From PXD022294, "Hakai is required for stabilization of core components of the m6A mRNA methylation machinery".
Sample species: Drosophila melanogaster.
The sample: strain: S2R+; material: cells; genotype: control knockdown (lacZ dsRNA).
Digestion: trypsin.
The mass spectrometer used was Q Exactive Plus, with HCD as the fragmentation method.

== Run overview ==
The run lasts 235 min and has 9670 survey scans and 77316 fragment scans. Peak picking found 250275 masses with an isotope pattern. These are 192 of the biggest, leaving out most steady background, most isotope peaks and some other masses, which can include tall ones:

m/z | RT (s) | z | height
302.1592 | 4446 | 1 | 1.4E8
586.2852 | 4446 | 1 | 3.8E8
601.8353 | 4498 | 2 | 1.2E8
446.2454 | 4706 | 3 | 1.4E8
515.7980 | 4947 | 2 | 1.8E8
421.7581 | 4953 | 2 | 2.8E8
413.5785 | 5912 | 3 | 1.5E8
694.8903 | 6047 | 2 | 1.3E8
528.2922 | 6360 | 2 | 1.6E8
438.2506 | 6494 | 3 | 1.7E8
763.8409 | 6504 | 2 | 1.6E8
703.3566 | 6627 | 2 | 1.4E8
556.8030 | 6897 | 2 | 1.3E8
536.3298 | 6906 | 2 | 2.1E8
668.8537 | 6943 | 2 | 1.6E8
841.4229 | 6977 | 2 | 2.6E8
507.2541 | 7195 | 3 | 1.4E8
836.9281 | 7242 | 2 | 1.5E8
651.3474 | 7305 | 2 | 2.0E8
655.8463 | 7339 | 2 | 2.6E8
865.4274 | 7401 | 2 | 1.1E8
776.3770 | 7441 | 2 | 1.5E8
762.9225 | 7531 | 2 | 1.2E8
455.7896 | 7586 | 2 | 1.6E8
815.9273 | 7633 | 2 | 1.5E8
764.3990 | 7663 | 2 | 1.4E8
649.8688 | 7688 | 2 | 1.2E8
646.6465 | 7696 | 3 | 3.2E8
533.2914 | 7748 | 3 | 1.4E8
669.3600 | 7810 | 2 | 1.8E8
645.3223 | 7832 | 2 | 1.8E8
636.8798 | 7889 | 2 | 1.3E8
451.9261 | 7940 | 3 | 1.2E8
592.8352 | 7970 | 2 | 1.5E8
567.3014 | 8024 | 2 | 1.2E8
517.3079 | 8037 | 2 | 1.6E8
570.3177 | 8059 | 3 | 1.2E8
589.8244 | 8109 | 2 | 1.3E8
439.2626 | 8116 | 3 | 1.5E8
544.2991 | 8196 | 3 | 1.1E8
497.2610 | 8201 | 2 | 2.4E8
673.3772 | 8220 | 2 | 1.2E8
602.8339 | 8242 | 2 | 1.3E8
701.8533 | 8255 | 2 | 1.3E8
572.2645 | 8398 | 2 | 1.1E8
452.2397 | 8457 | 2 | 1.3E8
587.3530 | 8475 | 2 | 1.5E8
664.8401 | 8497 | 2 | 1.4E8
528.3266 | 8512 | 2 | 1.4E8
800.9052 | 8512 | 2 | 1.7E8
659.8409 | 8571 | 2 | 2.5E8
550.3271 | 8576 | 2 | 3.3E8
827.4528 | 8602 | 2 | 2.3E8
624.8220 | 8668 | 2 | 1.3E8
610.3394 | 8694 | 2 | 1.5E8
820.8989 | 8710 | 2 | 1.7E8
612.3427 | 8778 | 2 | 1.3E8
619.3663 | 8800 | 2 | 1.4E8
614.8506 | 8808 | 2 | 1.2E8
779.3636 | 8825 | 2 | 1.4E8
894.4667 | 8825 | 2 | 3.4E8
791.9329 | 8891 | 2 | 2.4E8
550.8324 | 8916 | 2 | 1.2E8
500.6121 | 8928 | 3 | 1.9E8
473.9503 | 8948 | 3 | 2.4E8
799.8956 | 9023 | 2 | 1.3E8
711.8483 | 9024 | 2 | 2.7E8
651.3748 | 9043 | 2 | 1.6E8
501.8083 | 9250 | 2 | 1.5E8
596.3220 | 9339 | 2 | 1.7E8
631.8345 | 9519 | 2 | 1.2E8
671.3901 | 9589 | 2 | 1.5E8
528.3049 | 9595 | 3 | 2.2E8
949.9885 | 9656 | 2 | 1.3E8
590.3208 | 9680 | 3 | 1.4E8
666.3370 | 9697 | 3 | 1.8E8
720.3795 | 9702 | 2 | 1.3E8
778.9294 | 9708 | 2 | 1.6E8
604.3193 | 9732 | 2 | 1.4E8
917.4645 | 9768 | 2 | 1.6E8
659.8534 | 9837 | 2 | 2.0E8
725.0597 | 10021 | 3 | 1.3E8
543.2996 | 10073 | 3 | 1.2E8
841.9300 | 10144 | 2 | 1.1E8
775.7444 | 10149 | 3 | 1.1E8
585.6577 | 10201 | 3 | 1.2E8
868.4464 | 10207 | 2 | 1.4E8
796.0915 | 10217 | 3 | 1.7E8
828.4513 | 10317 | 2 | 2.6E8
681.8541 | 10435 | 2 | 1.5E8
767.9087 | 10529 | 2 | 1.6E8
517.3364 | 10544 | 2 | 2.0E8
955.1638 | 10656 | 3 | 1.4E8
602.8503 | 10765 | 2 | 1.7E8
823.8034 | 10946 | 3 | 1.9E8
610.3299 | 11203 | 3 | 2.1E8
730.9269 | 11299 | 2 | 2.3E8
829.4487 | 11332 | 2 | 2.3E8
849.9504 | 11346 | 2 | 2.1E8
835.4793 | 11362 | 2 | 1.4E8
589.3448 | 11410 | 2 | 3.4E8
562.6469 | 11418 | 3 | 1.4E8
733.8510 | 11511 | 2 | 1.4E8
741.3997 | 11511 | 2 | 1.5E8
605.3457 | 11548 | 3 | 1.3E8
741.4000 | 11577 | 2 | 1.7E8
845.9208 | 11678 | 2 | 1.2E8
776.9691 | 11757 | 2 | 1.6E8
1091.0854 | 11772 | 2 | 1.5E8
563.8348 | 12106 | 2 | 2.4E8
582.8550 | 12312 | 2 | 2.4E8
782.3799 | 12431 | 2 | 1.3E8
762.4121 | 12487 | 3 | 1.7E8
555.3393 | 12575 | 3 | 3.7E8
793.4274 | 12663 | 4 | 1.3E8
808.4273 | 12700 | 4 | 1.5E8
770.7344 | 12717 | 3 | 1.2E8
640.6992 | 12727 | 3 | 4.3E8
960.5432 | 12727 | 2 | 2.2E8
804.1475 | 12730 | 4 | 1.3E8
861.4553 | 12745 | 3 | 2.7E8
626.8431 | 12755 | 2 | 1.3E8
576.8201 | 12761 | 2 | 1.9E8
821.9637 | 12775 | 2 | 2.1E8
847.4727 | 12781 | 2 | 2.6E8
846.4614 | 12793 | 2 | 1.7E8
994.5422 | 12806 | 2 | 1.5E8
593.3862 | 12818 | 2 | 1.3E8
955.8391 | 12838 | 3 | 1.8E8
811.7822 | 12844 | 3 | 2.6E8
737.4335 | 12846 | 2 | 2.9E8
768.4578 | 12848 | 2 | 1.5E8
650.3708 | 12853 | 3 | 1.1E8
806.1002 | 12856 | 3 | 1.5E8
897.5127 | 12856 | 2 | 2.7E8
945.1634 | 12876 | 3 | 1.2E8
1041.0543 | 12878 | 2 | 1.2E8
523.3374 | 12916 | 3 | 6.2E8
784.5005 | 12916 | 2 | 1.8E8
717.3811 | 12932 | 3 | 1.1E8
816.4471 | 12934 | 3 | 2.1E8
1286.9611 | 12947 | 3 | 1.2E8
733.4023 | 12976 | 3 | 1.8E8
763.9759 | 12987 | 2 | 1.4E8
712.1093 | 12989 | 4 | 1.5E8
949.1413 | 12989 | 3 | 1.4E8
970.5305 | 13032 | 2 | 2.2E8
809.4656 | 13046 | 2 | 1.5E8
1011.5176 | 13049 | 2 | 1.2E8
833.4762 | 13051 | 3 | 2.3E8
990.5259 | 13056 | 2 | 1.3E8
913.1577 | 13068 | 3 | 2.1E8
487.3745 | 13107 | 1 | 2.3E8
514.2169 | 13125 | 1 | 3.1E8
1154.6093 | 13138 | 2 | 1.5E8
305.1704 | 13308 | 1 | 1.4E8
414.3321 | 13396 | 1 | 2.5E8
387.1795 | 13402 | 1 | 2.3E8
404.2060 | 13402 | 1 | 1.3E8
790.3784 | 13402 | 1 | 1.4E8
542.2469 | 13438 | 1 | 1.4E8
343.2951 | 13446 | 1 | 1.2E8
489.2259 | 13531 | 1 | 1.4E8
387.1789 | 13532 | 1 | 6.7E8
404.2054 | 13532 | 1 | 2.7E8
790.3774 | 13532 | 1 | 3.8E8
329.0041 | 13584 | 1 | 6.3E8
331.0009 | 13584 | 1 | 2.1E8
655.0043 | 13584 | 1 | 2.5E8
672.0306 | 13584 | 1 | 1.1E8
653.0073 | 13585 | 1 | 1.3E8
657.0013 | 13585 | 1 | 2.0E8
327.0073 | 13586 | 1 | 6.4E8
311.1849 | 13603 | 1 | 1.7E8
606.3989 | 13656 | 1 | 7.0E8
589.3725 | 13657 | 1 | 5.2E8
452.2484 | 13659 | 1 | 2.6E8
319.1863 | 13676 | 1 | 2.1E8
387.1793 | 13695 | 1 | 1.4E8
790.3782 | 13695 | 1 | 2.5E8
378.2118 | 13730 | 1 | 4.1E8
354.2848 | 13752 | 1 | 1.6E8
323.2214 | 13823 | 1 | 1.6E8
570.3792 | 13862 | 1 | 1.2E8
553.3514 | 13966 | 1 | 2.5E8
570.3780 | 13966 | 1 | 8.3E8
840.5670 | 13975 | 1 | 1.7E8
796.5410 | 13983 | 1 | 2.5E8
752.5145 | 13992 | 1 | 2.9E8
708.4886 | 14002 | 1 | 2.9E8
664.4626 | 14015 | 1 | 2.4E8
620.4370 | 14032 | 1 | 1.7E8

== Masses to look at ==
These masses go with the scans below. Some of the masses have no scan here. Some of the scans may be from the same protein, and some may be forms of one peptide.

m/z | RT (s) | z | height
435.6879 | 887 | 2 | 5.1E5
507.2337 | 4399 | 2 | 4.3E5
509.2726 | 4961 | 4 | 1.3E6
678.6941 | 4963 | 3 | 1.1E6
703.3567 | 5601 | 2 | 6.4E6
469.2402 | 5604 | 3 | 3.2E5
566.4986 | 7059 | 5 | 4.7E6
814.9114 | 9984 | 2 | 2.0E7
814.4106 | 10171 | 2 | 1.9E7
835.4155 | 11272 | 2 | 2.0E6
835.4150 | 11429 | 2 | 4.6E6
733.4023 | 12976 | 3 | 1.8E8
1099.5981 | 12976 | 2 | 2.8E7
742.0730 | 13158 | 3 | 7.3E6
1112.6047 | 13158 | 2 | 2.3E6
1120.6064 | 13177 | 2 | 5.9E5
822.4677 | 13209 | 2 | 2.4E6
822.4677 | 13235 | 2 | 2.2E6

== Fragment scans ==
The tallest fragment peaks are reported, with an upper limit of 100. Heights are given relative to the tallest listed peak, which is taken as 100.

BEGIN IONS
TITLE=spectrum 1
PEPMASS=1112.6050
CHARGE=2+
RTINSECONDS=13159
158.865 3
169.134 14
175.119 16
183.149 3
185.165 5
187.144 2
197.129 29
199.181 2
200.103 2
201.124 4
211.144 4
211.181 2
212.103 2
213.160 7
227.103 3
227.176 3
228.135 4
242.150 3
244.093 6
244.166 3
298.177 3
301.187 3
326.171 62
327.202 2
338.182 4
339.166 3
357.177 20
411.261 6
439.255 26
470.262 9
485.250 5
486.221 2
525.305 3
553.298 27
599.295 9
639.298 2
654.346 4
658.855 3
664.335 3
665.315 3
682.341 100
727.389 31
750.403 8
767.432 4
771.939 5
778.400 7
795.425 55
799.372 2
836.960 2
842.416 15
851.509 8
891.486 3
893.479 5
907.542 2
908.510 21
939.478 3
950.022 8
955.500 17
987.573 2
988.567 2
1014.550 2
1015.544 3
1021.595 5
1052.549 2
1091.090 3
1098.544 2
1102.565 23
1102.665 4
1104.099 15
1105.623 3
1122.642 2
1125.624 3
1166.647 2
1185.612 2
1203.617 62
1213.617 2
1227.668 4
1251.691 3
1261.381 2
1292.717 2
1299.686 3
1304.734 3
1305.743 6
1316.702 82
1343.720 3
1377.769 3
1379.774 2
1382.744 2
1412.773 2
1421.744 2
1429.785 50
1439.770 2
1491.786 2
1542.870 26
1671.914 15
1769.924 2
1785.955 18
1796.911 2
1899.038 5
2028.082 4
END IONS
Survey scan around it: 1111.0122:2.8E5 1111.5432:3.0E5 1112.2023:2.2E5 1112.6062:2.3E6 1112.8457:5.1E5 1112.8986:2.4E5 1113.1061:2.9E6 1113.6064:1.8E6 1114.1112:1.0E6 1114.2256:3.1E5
Assignments:
175.119 → y1
338.182 → y2
485.250 → y3
599.295 → y4
727.389 → y5
842.416 → y6
955.500 → y7
1102.565 → y8
1203.617 → y9
1316.702 → y10
658.855 → y10^2
1429.785 → y11
1542.870 → y12
771.939 → y12^2
1671.914 → y13
1785.955 → y14
893.479 → y14^2
1899.038 → y15
950.022 → y15^2
2028.082 → y16
1014.550 → y16^2
197.129 → b2
326.171 → b3
439.255 → b4
553.298 → b5
682.341 → b6
795.425 → b7
908.510 → b8
1021.595 → b9
1122.642 → b10
1185.612 → y9-18
1299.686 → y10-17
664.335 → b6-18
665.315 → b6-17
778.400 → b7-17
891.486 → b8-17
1105.623 → b10-17
1251.691 → b11-18
169.134 → a2
298.177 → a3
411.261 → a4
525.305 → a5
654.346 → a6
767.432 → a7
1104.099 → precursor-17^2
199.181 → internal-LI-28
227.176 → internal-LI
228.135 → internal-LN
244.093 → internal-NE
339.166 → internal-ELN-18
357.177 → internal-ELN
470.262 → internal-LNEL
486.221 → internal-ELNE
Matches:
1. [+26.0157]-VAELNELIITFLDKNFYR, 0.85
Protein: Tubulin-specific chaperone D (Tbcd, Q9VQ78)

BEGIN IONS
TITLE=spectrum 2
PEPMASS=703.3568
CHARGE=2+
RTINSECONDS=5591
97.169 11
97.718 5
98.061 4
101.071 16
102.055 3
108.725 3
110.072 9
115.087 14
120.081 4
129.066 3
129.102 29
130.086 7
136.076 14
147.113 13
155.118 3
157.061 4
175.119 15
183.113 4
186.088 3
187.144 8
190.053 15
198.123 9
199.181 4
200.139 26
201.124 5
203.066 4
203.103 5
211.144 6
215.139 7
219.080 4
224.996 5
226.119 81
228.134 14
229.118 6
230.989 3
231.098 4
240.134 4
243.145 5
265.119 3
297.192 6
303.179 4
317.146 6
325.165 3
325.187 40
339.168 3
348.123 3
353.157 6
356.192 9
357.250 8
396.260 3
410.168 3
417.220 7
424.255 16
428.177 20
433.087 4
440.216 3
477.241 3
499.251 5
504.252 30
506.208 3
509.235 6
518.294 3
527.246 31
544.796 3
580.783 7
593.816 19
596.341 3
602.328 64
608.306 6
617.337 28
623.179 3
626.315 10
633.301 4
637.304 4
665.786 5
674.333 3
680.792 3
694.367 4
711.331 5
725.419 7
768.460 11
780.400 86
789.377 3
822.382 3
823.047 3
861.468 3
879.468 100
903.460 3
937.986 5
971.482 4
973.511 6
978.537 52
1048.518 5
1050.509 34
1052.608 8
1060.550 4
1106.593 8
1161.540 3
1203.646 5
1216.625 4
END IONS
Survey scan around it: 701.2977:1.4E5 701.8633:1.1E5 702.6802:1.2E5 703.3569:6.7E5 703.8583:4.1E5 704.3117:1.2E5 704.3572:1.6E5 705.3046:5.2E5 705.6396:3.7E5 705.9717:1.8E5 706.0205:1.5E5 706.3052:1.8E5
Assignments:
175.119 → y1
303.179 → y2
417.220 → y3
504.252 → y4
617.337 → y5
780.400 → y6
879.468 → y7
978.537 → y8
1106.593 → y9
1203.646 → y10
602.328 → y10^2
203.066 → b2
428.177 → b4
527.246 → b5
626.315 → b6
789.377 → b7
544.796 → y9-18^2
593.816 → y10-17^2
410.168 → b4-18
509.235 → b5-18
608.306 → b6-18
971.482 → b9-18
499.251 → a5
183.113 → internal-LS-18
198.123 → internal-PQ-28
200.139 → internal-QV-28
201.124 → internal-LS
226.119 → internal-PQ
228.134 → internal-QV
325.187 → internal-PQV
424.255 → internal-PQVV
440.216 → internal-DPQV
101.071 → Imm-Q
136.076 → Imm-Y
Matches:
1. SDPQVVYLSNQR, 0.99
Protein: Tubulin-specific chaperone D (Tbcd, Q9VQ78)

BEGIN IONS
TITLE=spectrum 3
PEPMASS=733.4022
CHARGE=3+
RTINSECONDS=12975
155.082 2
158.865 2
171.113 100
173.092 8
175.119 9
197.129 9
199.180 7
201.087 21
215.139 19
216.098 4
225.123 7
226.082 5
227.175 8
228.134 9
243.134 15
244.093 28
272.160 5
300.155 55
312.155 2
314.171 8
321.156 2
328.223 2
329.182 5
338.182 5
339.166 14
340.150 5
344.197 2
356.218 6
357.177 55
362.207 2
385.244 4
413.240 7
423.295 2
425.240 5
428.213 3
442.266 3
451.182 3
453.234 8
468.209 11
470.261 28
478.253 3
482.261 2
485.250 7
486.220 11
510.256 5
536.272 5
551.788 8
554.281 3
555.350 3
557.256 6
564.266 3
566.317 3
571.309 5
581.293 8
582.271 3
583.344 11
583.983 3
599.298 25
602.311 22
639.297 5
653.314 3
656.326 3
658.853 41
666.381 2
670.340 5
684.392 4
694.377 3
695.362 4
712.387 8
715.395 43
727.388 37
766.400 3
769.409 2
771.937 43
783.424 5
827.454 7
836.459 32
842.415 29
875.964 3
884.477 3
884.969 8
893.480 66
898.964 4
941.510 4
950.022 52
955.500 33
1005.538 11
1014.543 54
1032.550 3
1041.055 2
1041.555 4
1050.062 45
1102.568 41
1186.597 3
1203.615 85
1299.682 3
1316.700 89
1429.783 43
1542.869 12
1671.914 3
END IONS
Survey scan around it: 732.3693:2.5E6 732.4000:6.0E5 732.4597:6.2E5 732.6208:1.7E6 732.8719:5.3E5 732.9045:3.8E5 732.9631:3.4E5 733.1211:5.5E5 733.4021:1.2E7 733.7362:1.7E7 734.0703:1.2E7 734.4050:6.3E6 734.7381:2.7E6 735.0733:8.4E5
Compared with scan 1, the neutral mass is about 26.01 Da lighter. Shared peaks include scan 1's y10^2, y11, y12, y12^2, y13, y14^2, y15^2 and y16^2. Shifted by that mass: scan 1's b2 to 171.113, b3 to 300.155, b4 to 413.240, b6 to 656.326, b7 to 769.409.
Assignments:
175.119 → y1
338.182 → y2
485.250 → y3
599.298 → y4
727.388 → y5
842.415 → y6
955.500 → y7
478.253 → y7^2
1102.568 → y8
551.788 → y8^2
1203.615 → y9
602.311 → y9^2
1316.700 → y10
658.853 → y10^2
1429.783 → y11
715.395 → y11^2
1542.869 → y12
771.937 → y12^2
1671.914 → y13
836.459 → y13^2
893.480 → y14^2
950.022 → y15^2
1014.543 → y16^2
1050.062 → y17^2
171.113 → b2
300.155 → b3
413.240 → b4
656.326 → b6
769.409 → b7
321.156 → y2-17
582.271 → y4-17
1186.597 → y9-17
1299.682 → y10-17
827.454 → y13-18^2
884.477 → y14-18^2
884.969 → y14-17^2
941.510 → y15-17^2
1005.538 → y16-18^2
1041.055 → y17-18^2
1041.555 → y17-17^2
510.256 → b5-17
639.297 → b6-17
272.160 → a3
385.244 → a4
173.092 → internal-AE-28
197.129 → internal-IT-18
199.180 → internal-LI-28
201.087 → internal-AE
215.139 → internal-IT
216.098 → internal-NE-28
225.123 → internal-EL-18
226.082 → internal-NE-18
227.175 → internal-LI
228.134 → internal-LN
243.134 → internal-EL
244.093 → internal-NE
314.171 → internal-AEL
328.223 → internal-IIT
339.166 → internal-ELN-18
344.197 → internal-ITF-18
356.218 → internal-ELI
357.177 → internal-ELN
362.207 → internal-ITF
428.213 → internal-AELN
470.261 → internal-LNEL
486.220 → internal-ELNE
Matches:
1. VAELNELIITFLDKNFYR, 0.99
Protein: Tubulin-specific chaperone D (Tbcd, Q9VQ78)

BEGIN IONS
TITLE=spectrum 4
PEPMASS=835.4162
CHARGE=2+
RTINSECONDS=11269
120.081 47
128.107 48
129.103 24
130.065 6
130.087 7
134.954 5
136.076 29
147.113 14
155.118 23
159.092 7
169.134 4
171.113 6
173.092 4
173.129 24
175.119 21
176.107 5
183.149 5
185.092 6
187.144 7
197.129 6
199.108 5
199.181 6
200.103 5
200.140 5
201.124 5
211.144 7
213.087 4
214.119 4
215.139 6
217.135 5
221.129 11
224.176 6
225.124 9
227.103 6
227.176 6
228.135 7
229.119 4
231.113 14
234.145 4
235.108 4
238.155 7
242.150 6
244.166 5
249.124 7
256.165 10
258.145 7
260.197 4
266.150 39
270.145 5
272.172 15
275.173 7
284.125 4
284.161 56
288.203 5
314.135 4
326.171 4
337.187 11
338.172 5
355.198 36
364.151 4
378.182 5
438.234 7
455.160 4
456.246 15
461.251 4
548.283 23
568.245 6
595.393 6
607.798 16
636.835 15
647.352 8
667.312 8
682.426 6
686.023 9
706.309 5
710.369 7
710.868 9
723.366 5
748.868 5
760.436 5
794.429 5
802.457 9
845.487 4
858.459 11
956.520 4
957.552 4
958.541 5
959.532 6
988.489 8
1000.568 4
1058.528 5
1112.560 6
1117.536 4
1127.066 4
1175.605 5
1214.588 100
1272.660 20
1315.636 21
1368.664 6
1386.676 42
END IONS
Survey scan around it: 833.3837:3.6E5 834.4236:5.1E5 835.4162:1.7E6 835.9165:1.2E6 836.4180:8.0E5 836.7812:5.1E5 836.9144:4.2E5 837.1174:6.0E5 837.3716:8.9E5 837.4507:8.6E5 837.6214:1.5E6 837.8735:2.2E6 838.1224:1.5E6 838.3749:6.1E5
Assignments:
147.113 → y1
275.173 → y2
461.251 → y3
548.283 → y4
647.352 → y5
760.436 → y6
988.489 → y7
1117.536 → y8
1214.588 → y9
607.798 → y9^2
1315.636 → y10
1386.676 → y11
284.161 → b2
355.198 → b3
456.246 → b4
129.103 → y1-18
130.087 → y1-17
258.145 → y2-17
1368.664 → y11-18
748.868 → y12-18^2
266.150 → b2-18
337.187 → b3-18
338.172 → b3-17
438.234 → b4-18
128.107 → a1
256.165 → a2
171.113 → internal-TP-28
173.092 → internal-AT
199.108 → internal-TP
200.103 → internal-QA
227.103 → internal-PE
270.145 → internal-ATP
455.160 → internal-PEC[+125.0477]
568.245 → internal-PEC[+125.0477]L
667.312 → internal-PEC[+125.0477]LV
159.092 → Imm-W
Matches:
1. [+42.0106]-LQATPEC[+125.0477]LVSWQK, 0.70
Protein: Tubulin-specific chaperone D (Tbcd, Q9VQ78), if the peptide is right

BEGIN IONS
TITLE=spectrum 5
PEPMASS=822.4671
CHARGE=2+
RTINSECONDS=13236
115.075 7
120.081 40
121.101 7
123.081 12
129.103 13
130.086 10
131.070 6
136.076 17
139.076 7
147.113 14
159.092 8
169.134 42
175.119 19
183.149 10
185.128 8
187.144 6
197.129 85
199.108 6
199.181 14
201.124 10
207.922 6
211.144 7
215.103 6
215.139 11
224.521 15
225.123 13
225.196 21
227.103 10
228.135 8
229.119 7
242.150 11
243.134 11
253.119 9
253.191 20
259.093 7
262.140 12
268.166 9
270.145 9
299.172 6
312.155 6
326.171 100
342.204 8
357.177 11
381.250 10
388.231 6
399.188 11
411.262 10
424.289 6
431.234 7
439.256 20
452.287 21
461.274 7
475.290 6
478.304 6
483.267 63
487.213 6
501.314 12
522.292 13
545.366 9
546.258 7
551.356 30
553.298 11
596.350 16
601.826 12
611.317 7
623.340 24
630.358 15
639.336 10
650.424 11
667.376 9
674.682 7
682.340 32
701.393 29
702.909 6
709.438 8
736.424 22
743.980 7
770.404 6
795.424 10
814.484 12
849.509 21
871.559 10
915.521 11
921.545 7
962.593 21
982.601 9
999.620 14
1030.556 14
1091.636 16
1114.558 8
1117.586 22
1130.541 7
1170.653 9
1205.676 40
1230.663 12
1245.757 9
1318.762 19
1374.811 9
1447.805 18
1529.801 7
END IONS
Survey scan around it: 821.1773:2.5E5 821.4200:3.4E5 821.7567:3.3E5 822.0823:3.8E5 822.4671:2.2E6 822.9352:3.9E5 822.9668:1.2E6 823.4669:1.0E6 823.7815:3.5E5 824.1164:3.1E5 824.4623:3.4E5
Compared with scan 1, the neutral mass is about 580.28 Da lighter. The peaks in common include scan 1's b2, b3, b4, b5, b6 and b7. Shifted by that mass: that scan's y5 to 147.113 (y1 here), y6 to 262.140 (y2 here), y8 to 522.292 (y4 here), y9 to 623.340 (y5 here), y10 to 736.424 (y6 here).
Assignments:
147.113 → y1
262.140 → y2
522.292 → y4
623.340 → y5
736.424 → y6
849.509 → y7
962.593 → y8
1091.636 → y9
1205.676 → y10
1318.762 → y11
1447.805 → y12
197.129 → b2
326.171 → b3
439.256 → b4
553.298 → b5
682.340 → b6
795.424 → b7
129.103 → y1-18
130.086 → y1-17
169.134 → a2
411.262 → a4
357.177 → internal-ELN
475.290 → internal-IITF
120.081 → Imm-F
Matches:
1. [+26.0157]-VAELNELIITFLDK, 0.85
Protein: Tubulin-specific chaperone D (Tbcd, Q9VQ78)

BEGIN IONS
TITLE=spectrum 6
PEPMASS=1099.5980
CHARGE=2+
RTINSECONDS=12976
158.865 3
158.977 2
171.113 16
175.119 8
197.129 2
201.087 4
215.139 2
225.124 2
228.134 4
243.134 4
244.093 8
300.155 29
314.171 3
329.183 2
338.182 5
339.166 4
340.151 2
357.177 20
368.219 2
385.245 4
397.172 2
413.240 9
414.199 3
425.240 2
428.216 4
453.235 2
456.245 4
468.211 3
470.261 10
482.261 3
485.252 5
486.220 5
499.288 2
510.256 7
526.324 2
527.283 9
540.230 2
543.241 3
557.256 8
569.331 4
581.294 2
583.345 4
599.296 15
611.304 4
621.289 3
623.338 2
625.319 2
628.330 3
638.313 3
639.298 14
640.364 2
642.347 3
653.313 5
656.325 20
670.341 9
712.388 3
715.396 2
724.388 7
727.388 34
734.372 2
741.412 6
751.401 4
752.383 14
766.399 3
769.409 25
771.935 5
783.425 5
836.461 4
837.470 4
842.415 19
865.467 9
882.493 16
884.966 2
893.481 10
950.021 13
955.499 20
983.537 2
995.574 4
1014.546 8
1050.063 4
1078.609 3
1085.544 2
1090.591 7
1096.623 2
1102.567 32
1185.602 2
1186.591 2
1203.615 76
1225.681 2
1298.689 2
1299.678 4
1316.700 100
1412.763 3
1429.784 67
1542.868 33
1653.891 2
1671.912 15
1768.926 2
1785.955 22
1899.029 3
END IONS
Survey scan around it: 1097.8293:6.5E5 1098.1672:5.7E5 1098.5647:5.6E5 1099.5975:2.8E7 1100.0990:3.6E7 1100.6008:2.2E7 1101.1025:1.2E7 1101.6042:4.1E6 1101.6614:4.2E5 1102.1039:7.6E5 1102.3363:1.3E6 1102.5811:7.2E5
The same neutral mass as scan 3, at another charge and at about the same time. The peaks in common include that scan's y12, y12^2, y13, y13^2, y14^2, y15^2, y16^2 and y17^2.
Assignments:
175.119 → y1
338.182 → y2
485.252 → y3
599.296 → y4
727.388 → y5
842.415 → y6
955.499 → y7
1102.567 → y8
1203.615 → y9
1316.700 → y10
1429.784 → y11
715.396 → y11^2
1542.868 → y12
771.935 → y12^2
1671.912 → y13
836.461 → y13^2
1785.955 → y14
893.481 → y14^2
1899.029 → y15
950.021 → y15^2
1014.546 → y16^2
1050.063 → y17^2
171.113 → b2
300.155 → b3
413.240 → b4
527.283 → b5
656.325 → b6
769.409 → b7
882.493 → b8
995.574 → b9
1096.623 → b10
1085.544 → y8-17
1185.602 → y9-18
1186.591 → y9-17
1298.689 → y10-18
1299.678 → y10-17
1412.763 → y11-17
1653.891 → y13-18
1768.926 → y14-17
884.966 → y14-17^2
510.256 → b5-17
638.313 → b6-18
639.298 → b6-17
751.401 → b7-18
752.383 → b7-17
865.467 → b8-17
1078.609 → b10-18
1225.681 → b11-18
385.245 → a4
499.288 → a5
628.330 → a6
741.412 → a7
1090.591 → precursor-18^2
197.129 → internal-IT-18
201.087 → internal-AE
215.139 → internal-IT
225.124 → internal-EL-18
228.134 → internal-LN
243.134 → internal-EL
244.093 → internal-NE
314.171 → internal-AEL
339.166 → internal-ELN-18
357.177 → internal-ELN
428.216 → internal-AELN
470.261 → internal-LNEL
486.220 → internal-ELNE
Matches:
1. VAELNELIITFLDKNFYR, 0.99
Protein: Tubulin-specific chaperone D (Tbcd, Q9VQ78)

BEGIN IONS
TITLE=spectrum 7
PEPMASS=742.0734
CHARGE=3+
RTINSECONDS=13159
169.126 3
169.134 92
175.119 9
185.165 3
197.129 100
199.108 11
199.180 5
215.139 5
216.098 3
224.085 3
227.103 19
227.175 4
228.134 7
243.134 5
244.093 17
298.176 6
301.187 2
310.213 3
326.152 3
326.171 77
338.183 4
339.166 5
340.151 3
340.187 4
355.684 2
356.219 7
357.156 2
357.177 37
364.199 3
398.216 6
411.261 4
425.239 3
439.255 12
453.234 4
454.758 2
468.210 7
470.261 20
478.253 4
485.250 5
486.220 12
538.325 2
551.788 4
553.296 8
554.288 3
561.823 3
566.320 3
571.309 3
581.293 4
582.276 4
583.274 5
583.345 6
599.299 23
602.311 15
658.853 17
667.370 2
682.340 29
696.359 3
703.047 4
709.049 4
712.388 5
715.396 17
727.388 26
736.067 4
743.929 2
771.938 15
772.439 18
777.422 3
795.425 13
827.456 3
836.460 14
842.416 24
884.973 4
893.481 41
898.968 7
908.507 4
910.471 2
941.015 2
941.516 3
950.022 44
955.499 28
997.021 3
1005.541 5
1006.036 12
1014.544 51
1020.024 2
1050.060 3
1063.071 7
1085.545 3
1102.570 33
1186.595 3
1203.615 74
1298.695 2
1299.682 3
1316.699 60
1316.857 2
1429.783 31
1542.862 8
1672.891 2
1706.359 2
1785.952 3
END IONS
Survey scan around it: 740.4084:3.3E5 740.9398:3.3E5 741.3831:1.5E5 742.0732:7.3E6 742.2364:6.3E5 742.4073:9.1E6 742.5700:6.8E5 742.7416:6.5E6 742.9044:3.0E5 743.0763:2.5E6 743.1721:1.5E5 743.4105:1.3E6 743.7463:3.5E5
Same neutral mass as scan 1, at another charge and at about the same time. The peaks in common include scan 1's y10^2, y11, y12, y12^2, y14, y14^2, y15^2 and y16^2.
Assignments:
175.119 → y1
338.183 → y2
485.250 → y3
599.299 → y4
727.388 → y5
364.199 → y5^2
842.416 → y6
955.499 → y7
478.253 → y7^2
1102.570 → y8
551.788 → y8^2
1203.615 → y9
602.311 → y9^2
1316.699 → y10
658.853 → y10^2
1429.783 → y11
715.396 → y11^2
1542.862 → y12
771.938 → y12^2
836.460 → y13^2
1785.952 → y14
893.481 → y14^2
950.022 → y15^2
1014.544 → y16^2
1050.060 → y17^2
197.129 → b2
326.171 → b3
439.255 → b4
553.296 → b5
682.340 → b6
795.425 → b7
908.507 → b8
355.684 → y5-17^2
1085.545 → y8-17
1186.595 → y9-17
1298.695 → y10-18
1299.682 → y10-17
827.456 → y13-18^2
884.973 → y14-17^2
941.015 → y15-18^2
941.516 → y15-17^2
1005.541 → y16-18^2
1006.036 → y16-17^2
777.422 → b7-18
169.134 → a2
298.176 → a3
411.261 → a4
736.067 → precursor-18^3
199.180 → internal-LI-28
215.139 → internal-IT
216.098 → internal-NE-28
227.175 → internal-LI
228.134 → internal-LN
243.134 → internal-EL
244.093 → internal-NE
339.166 → internal-ELN-18
356.219 → internal-ELI
357.177 → internal-ELN
470.261 → internal-LNEL
486.220 → internal-ELNE
772.439 → y12^2 iso1
Matches:
1. [+26.0157]-VAELNELIITFLDKNFYR, 0.80
Protein: Tubulin-specific chaperone D (Tbcd, Q9VQ78), if the peptide is right

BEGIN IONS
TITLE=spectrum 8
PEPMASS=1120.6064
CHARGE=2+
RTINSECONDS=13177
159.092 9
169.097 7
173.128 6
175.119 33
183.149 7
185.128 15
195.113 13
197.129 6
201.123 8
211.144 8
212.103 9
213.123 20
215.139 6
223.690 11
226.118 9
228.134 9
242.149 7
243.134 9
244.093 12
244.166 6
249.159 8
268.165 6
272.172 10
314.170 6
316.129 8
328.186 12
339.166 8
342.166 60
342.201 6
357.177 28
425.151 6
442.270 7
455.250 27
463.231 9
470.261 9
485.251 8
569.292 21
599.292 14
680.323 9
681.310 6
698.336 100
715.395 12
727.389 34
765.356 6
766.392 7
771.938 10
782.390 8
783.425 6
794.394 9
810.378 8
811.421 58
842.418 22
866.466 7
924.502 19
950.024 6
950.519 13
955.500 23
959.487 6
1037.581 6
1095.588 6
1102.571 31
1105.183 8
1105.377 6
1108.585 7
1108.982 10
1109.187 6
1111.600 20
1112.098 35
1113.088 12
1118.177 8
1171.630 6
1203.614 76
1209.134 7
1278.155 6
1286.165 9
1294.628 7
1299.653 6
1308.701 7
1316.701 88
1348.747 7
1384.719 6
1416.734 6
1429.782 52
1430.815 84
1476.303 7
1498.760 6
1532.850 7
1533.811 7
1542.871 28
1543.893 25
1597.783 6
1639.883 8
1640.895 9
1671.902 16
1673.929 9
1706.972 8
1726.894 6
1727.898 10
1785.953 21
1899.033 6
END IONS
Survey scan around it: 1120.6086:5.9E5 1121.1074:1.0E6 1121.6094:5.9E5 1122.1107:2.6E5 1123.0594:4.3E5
Compared with scan 3, the neutral mass is about 42.01 Da heavier. The peaks in common include scan 3's y9, y10, y11, y11^2, y12, y12^2, y13 and y15^2. Moved by the same mass: scan 3's b2 to 213.123, b3 to 342.166, b4 to 455.250, b6 to 698.336, b7 to 811.421.
Assignments:
175.119 → y1
485.251 → y3
599.292 → y4
727.389 → y5
842.418 → y6
955.500 → y7
1102.571 → y8
1203.614 → y9
1316.701 → y10
1429.782 → y11
715.395 → y11^2
1542.871 → y12
771.938 → y12^2
1671.902 → y13
1785.953 → y14
1899.033 → y15
950.024 → y15^2
213.123 → b2
342.166 → b3
455.250 → b4
569.292 → b5
698.336 → b6
811.421 → b7
924.502 → b8
1037.581 → b9
195.113 → b2-18
680.323 → b6-18
681.310 → b6-17
794.394 → b7-17
185.128 → a2
314.170 → a3
783.425 → a7
1111.600 → precursor-18^2
1112.098 → precursor-17^2
197.129 → internal-IT-18
215.139 → internal-IT
228.134 → internal-LN
243.134 → internal-EL
244.093 → internal-NE
339.166 → internal-ELN-18
357.177 → internal-ELN
470.261 → internal-LNEL
950.519 → y15^2 iso1
Matches:
1. [+42.0106]-VAELNELIITFLDKNFYR, 0.85
Protein: Tubulin-specific chaperone D (Tbcd, Q9VQ78)

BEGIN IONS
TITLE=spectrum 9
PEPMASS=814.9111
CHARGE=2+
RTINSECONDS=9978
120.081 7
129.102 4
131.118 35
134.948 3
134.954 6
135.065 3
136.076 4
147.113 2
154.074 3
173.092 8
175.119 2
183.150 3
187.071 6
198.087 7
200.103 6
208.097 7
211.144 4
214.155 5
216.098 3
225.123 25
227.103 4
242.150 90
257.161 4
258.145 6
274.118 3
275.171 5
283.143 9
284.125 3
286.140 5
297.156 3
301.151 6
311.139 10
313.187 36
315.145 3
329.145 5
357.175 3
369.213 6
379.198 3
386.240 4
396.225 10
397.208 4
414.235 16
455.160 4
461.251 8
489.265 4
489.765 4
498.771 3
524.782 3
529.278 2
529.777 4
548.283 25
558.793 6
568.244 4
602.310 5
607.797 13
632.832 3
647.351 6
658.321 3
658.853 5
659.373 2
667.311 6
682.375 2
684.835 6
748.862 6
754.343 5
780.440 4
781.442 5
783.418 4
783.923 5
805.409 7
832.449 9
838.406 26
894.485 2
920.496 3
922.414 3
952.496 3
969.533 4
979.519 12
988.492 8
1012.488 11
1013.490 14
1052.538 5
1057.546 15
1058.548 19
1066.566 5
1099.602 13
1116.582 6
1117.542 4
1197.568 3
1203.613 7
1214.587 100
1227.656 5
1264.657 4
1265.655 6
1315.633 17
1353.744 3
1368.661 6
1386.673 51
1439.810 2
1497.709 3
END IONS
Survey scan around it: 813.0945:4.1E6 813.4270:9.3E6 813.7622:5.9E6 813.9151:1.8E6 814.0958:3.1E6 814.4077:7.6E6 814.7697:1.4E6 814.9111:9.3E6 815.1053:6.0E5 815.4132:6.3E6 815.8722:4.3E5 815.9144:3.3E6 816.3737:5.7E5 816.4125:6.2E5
Assignments:
147.113 → y1
275.171 → y2
461.251 → y3
548.283 → y4
647.351 → y5
988.492 → y7
1117.542 → y8
1214.587 → y9
607.797 → y9^2
1315.633 → y10
658.321 → y10^2
1386.673 → y11
242.150 → b2
313.187 → b3
414.235 → b4
129.102 → y1-18
257.161 → y2-18
258.145 → y2-17
1197.568 → y9-17
1368.661 → y11-18
684.835 → y11-18^2
1497.709 → y12-17
748.862 → y12-18^2
225.123 → b2-17
396.225 → b4-18
397.208 → b4-17
214.155 → a2
386.240 → a4
805.409 → precursor-18^2
173.092 → internal-AT
200.103 → internal-QA
227.103 → internal-PE
274.118 → internal-SW
301.151 → internal-QAT
315.145 → internal-WQ
455.160 → internal-PEC[+125.0477]
568.244 → internal-PEC[+125.0477]L
667.311 → internal-PEC[+125.0477]LV
754.343 → internal-PEC[+125.0477]LVS
Matches:
1. LQATPEC[+125.0477]LVSWQK picked at isotope +1, 0.99
Protein: Tubulin-specific chaperone D (Tbcd, Q9VQ78)

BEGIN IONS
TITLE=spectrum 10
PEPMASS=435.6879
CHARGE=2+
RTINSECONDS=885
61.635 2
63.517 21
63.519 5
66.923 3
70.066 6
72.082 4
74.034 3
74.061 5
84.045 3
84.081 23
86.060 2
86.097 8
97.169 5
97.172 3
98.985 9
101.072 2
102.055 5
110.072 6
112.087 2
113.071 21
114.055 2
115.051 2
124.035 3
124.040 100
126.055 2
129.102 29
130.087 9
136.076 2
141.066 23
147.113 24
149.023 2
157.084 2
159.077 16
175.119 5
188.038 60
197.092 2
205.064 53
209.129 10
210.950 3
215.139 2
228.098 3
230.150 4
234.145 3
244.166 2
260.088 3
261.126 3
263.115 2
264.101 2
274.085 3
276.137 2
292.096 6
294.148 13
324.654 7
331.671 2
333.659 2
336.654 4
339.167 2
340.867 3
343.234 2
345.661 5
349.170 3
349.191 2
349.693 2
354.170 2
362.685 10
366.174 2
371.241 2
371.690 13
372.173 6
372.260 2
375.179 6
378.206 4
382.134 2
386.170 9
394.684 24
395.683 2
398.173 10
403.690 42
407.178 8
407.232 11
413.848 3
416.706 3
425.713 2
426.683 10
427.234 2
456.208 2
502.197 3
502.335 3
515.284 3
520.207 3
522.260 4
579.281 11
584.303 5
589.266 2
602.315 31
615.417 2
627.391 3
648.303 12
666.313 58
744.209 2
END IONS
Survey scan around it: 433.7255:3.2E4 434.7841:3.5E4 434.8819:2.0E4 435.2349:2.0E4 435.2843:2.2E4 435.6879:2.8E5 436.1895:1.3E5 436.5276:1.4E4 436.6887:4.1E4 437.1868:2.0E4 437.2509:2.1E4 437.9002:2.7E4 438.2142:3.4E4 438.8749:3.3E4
Assignments:
147.113 → y1
294.148 → y2
407.232 → y3
522.260 → y4
579.281 → y5
666.313 → y6
333.659 → y6^2
407.178 → y7^2
205.064 → b2
292.096 → b3
129.102 → y1-18
130.087 → y1-17
230.150 → y2-64
276.137 → y2-18
343.234 → y3-64
515.284 → y5-64
602.315 → y6-64
648.303 → y6-18
324.654 → y6-18^2
375.179 → y7-64^2
398.173 → y7-18^2
141.066 → b2-64
228.098 → b3-64
274.085 → b3-18
264.101 → a3
403.690 → precursor-64^2
426.683 → precursor-18^2
260.088 → internal-SGD
84.081 → Imm-K-17
86.097 → Imm-L/I
Matches:
1. GM[+15.9949]SGDLM[+15.9949]K, 0.99
Protein: Tubulin-specific chaperone D (Tbcd, Q9VQ78)

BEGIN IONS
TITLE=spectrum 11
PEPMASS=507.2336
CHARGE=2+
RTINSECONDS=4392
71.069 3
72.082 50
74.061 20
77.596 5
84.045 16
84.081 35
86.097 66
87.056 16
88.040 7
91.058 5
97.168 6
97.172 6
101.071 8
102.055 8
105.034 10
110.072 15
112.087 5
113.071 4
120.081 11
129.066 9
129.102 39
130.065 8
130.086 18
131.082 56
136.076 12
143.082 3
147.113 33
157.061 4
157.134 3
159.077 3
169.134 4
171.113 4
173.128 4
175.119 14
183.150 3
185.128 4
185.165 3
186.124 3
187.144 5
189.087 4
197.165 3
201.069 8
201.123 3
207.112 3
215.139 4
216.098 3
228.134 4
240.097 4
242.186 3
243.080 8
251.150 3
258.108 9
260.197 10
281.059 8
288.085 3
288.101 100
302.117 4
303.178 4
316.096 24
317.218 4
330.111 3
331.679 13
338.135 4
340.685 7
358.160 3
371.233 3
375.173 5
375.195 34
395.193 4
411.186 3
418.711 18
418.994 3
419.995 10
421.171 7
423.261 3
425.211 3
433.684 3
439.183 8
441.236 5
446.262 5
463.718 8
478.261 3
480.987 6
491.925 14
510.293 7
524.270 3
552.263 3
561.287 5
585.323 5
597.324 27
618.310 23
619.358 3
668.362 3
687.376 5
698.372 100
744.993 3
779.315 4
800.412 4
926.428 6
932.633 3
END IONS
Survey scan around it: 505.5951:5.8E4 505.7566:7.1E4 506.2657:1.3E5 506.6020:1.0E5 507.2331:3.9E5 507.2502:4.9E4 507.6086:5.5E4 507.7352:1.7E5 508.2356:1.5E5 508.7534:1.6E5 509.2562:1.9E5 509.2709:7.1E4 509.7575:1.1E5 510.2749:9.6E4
Assignments:
147.113 → y1
260.197 → y2
423.261 → y3
510.293 → y4
597.324 → y5
698.372 → y6
926.428 → y7
463.718 → y7^2
316.096 → b2
129.102 → y1-18
130.086 → y1-17
242.186 → y2-18
340.685 → y6-18^2
288.101 → a2
338.135 → internal-SSY
439.183 → internal-TSSY
74.061 → Imm-T
84.081 → Imm-K-17
86.097 → Imm-L/I
136.076 → Imm-Y
Matches:
1. SC[+125.0477]TSSYIK, 0.99
Protein: Tubulin-specific chaperone D (Tbcd, Q9VQ78)

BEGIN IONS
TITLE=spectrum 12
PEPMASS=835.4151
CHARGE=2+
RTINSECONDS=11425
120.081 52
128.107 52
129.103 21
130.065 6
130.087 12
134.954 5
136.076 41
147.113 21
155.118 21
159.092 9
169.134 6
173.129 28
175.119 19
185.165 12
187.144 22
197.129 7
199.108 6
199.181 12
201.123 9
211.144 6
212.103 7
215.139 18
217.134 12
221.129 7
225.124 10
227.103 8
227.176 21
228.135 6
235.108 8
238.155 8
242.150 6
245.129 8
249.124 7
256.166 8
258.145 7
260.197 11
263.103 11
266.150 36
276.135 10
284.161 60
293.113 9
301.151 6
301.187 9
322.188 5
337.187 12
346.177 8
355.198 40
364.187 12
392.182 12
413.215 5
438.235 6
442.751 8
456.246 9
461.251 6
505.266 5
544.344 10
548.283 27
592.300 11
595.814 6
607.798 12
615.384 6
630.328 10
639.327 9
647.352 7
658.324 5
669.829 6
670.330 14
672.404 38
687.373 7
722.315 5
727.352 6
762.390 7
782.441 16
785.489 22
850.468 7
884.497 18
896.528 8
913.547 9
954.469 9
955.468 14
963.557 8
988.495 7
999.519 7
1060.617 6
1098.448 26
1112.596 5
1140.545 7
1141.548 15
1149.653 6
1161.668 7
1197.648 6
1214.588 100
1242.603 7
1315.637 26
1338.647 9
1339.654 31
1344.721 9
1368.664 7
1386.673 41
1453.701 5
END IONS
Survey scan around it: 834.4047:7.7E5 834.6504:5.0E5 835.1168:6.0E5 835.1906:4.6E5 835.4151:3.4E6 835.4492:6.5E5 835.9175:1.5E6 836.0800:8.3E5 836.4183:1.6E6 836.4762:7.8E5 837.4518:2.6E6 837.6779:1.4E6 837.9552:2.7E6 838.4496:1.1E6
Assignments:
147.113 → y1
461.251 → y3
548.283 → y4
647.352 → y5
988.495 → y7
1214.588 → y9
607.798 → y9^2
1315.637 → y10
658.324 → y10^2
1386.673 → y11
284.161 → b2
355.198 → b3
456.246 → b4
129.103 → y1-18
130.087 → y1-17
258.145 → y2-17
630.328 → y5-17
1368.664 → y11-18
266.150 → b2-18
337.187 → b3-18
438.235 → b4-18
128.107 → a1
256.166 → a2
301.151 → internal-QAT
159.092 → Imm-W
Matches:
1. [+42.0106]-LQATPEC[+125.0477]LVSWQK, 0.70
Protein: Tubulin-specific chaperone D (Tbcd, Q9VQ78), if the peptide is right

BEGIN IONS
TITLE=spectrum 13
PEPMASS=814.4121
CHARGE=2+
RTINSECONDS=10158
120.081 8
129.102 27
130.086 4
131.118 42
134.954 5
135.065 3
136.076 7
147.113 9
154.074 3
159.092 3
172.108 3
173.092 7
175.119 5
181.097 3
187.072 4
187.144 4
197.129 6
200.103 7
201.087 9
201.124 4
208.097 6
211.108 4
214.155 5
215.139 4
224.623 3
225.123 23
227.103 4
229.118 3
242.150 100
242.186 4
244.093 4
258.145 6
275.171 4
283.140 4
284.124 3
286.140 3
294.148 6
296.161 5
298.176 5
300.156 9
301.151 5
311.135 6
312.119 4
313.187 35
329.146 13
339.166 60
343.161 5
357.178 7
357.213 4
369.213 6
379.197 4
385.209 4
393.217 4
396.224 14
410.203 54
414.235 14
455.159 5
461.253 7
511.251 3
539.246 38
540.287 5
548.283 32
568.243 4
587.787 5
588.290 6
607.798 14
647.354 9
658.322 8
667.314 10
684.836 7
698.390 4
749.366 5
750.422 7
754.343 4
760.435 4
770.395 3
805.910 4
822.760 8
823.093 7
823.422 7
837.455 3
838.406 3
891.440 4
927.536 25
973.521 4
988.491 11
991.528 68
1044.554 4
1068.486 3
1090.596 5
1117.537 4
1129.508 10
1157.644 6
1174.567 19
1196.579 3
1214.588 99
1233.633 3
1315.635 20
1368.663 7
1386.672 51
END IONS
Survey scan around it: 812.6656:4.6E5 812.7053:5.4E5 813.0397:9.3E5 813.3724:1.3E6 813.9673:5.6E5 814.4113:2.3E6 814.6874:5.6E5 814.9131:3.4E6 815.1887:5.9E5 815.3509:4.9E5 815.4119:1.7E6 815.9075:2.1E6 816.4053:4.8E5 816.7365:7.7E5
Assignments:
147.113 → y1
275.171 → y2
461.253 → y3
548.283 → y4
647.354 → y5
760.435 → y6
988.491 → y7
1117.537 → y8
1214.588 → y9
607.798 → y9^2
1315.635 → y10
658.322 → y10^2
1386.672 → y11
242.150 → b2
313.187 → b3
414.235 → b4
129.102 → y1-18
130.086 → y1-17
258.145 → y2-17
1196.579 → y9-18
1368.663 → y11-18
684.836 → y11-18^2
225.123 → b2-17
296.161 → b3-17
396.224 → b4-18
214.155 → a2
172.108 → internal-QA-28
173.092 → internal-AT
200.103 → internal-QA
227.103 → internal-PE
283.140 → internal-QAT-18
301.151 → internal-QAT
455.159 → internal-PEC[+125.0477]
568.243 → internal-PEC[+125.0477]L
667.314 → internal-PEC[+125.0477]LV
754.343 → internal-PEC[+125.0477]LVS
159.092 → Imm-W
Matches:
1. LQATPEC[+125.0477]LVSWQK, 0.99
Protein: Tubulin-specific chaperone D (Tbcd, Q9VQ78)

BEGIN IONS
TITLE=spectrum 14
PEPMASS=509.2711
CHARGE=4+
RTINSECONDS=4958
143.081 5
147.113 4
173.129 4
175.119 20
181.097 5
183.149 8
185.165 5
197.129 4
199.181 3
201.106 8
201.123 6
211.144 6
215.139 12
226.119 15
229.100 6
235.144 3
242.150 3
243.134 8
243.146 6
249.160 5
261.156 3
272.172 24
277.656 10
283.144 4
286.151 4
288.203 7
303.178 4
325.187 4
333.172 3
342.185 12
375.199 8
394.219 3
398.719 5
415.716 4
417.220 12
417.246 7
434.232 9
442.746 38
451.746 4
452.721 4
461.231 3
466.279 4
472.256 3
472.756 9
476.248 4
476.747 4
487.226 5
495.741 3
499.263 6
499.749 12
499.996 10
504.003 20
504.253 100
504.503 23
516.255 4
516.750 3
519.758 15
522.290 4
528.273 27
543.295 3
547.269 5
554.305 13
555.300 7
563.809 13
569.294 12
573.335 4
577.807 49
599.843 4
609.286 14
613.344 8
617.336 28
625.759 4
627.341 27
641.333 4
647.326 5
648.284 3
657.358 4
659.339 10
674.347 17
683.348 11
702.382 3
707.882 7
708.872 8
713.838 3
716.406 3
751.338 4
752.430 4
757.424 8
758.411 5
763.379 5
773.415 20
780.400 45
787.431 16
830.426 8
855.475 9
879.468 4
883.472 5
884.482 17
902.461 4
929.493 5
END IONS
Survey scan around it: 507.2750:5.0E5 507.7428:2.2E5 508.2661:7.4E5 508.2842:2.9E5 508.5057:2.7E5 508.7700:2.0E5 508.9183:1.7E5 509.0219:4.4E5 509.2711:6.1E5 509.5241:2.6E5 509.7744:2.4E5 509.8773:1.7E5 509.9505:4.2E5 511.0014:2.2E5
Assignments:
175.119 → y1
303.178 → y2
417.220 → y3
504.253 → y4
617.336 → y5
780.400 → y6
879.468 → y7
830.426 → b7
415.716 → b7^2
528.273 → b9^2
577.807 → b10^2
627.341 → b11^2
708.872 → b12^2
286.151 → y2-17
487.226 → y4-17
763.379 → y6-17
519.758 → b9-17^2
569.294 → b10-17^2
325.187 → internal-PQV
Matches:
1. KLEEKSDPQVVYLSNQR picked at isotope +1, 0.99
Protein: Tubulin-specific chaperone D (Tbcd, Q9VQ78)

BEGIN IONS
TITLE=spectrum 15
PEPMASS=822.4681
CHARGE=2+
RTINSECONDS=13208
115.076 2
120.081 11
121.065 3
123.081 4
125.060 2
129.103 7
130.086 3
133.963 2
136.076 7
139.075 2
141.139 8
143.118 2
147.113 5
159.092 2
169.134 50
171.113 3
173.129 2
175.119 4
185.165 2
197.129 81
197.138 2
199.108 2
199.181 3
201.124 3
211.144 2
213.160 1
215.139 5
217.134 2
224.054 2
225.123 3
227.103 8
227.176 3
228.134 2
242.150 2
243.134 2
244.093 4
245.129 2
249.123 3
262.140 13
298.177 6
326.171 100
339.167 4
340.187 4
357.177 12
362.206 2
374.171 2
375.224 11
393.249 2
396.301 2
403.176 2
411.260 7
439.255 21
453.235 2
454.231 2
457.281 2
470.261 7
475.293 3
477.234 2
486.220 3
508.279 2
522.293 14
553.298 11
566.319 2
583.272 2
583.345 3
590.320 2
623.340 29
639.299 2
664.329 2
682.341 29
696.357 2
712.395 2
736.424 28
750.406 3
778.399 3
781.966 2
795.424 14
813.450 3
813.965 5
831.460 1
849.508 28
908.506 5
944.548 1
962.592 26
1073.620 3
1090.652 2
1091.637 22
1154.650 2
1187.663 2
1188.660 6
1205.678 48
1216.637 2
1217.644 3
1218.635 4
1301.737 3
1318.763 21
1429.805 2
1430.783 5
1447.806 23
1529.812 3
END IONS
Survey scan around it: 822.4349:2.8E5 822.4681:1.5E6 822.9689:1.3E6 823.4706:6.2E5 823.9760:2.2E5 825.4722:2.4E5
Same precursor as scan 5 and at about the same time. Recurring here: scan 5's y5, y6, y7, y8, y9, y10, y11 and y12.
Assignments:
147.113 → y1
262.140 → y2
375.224 → y3
522.293 → y4
623.340 → y5
736.424 → y6
849.508 → y7
962.592 → y8
1091.637 → y9
1205.678 → y10
1318.763 → y11
1447.806 → y12
197.129 → b2
326.171 → b3
439.255 → b4
553.298 → b5
682.341 → b6
795.424 → b7
908.506 → b8
129.103 → y1-18
130.086 → y1-17
1073.620 → y9-18
1187.663 → y10-18
1188.660 → y10-17
1301.737 → y11-17
1429.805 → y12-18
1430.783 → y12-17
664.329 → b6-18
778.399 → b7-17
169.134 → a2
298.177 → a3
411.260 → a4
199.181 → internal-LI-28
215.139 → internal-IT
225.123 → internal-EL-18
227.176 → internal-LI
228.134 → internal-LN
243.134 → internal-EL
244.093 → internal-NE
249.123 → internal-TF
339.167 → internal-ELN-18
357.177 → internal-ELN
362.206 → internal-ITF
470.261 → internal-LNEL
475.293 → internal-IITF
477.234 → internal-TFLD
486.220 → internal-ELNE
120.081 → Imm-F
Matches:
1. [+26.0157]-VAELNELIITFLDK, 0.85
Protein: Tubulin-specific chaperone D (Tbcd, Q9VQ78)

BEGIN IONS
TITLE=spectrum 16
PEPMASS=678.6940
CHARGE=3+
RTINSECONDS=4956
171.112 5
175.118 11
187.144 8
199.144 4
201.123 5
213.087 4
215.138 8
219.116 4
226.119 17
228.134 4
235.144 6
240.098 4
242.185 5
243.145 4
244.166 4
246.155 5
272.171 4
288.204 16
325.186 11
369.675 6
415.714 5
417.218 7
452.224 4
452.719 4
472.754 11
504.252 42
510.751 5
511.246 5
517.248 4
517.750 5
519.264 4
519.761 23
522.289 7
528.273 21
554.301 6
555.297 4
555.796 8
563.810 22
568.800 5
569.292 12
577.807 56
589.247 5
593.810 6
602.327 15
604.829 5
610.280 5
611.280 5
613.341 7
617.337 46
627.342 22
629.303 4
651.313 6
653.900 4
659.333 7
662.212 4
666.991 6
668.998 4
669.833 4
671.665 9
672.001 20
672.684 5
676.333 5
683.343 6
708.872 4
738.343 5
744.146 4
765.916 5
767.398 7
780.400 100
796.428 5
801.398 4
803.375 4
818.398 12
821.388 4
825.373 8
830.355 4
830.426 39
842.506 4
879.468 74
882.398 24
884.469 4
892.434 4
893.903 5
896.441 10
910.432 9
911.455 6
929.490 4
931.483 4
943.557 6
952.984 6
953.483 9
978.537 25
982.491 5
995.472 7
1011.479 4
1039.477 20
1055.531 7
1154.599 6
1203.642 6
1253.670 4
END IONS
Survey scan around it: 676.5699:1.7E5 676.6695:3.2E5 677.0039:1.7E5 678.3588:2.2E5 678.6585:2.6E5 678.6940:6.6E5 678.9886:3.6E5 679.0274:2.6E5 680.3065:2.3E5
Assignments:
175.118 → y1
417.218 → y3
504.252 → y4
617.337 → y5
780.400 → y6
879.468 → y7
978.537 → y8
1203.642 → y10
602.327 → y10^2
767.398 → y13^2
896.441 → y15^2
952.984 → y16^2
242.185 → b2
830.426 → b7
415.714 → b7^2
1055.531 → b9
528.273 → b9^2
1154.599 → b10
577.807 → b10^2
1253.670 → b11
627.342 → b11^2
708.872 → b12^2
593.810 → y10-17^2
519.264 → b9-18^2
519.761 → b9-17^2
568.800 → b10-18^2
569.292 → b10-17^2
672.684 → precursor-17^3
199.144 → internal-VV
201.123 → internal-LS
213.087 → internal-DP
226.119 → internal-PQ
228.134 → internal-QV
325.186 → internal-PQV
953.483 → y16^2 iso1
Matches:
1. KLEEKSDPQVVYLSNQR picked at isotope +1, 0.99
Protein: Tubulin-specific chaperone D (Tbcd, Q9VQ78)

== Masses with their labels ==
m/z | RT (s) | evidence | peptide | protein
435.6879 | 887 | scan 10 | GM[+15.9949]SGDLM[+15.9949]K | Tbcd
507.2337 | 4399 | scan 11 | SC[+125.0477]TSSYIK | Tbcd
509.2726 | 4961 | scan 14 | KLEEKSDPQVVYLSNQR picked at isotope +1 | Tbcd
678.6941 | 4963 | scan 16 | KLEEKSDPQVVYLSNQR picked at isotope +1 | Tbcd
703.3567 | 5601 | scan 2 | SDPQVVYLSNQR | Tbcd
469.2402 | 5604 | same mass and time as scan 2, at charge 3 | SDPQVVYLSNQR | Tbcd
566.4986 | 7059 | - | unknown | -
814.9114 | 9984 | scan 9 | LQATPEC[+125.0477]LVSWQK picked at isotope +1 | Tbcd
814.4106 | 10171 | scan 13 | LQATPEC[+125.0477]LVSWQK | Tbcd
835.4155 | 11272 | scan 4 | [+42.0106]-LQATPEC[+125.0477]LVSWQK (uncertain) | Tbcd, if the peptide is right
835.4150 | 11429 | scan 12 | [+42.0106]-LQATPEC[+125.0477]LVSWQK (uncertain) | Tbcd, if the peptide is right
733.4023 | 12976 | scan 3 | VAELNELIITFLDKNFYR | Tbcd
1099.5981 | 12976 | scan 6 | VAELNELIITFLDKNFYR | Tbcd
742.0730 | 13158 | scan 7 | [+26.0157]-VAELNELIITFLDKNFYR (uncertain) | Tbcd, if the peptide is right
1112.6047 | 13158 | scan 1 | [+26.0157]-VAELNELIITFLDKNFYR | Tbcd
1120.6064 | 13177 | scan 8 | [+42.0106]-VAELNELIITFLDKNFYR | Tbcd
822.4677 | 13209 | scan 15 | [+26.0157]-VAELNELIITFLDK | Tbcd
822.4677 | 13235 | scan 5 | [+26.0157]-VAELNELIITFLDK | Tbcd

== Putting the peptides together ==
- Scans 1, 2, 3, 5, 6, 8, 9, 10, 11, 13, 14, 15 and 16: 7 peptides of Tubulin-specific chaperone D (Tbcd, Q9VQ78). These scans cover residues 628-678 and 685-697 of its 1189 residues. Scans 4, 7 and 12 may belong here too.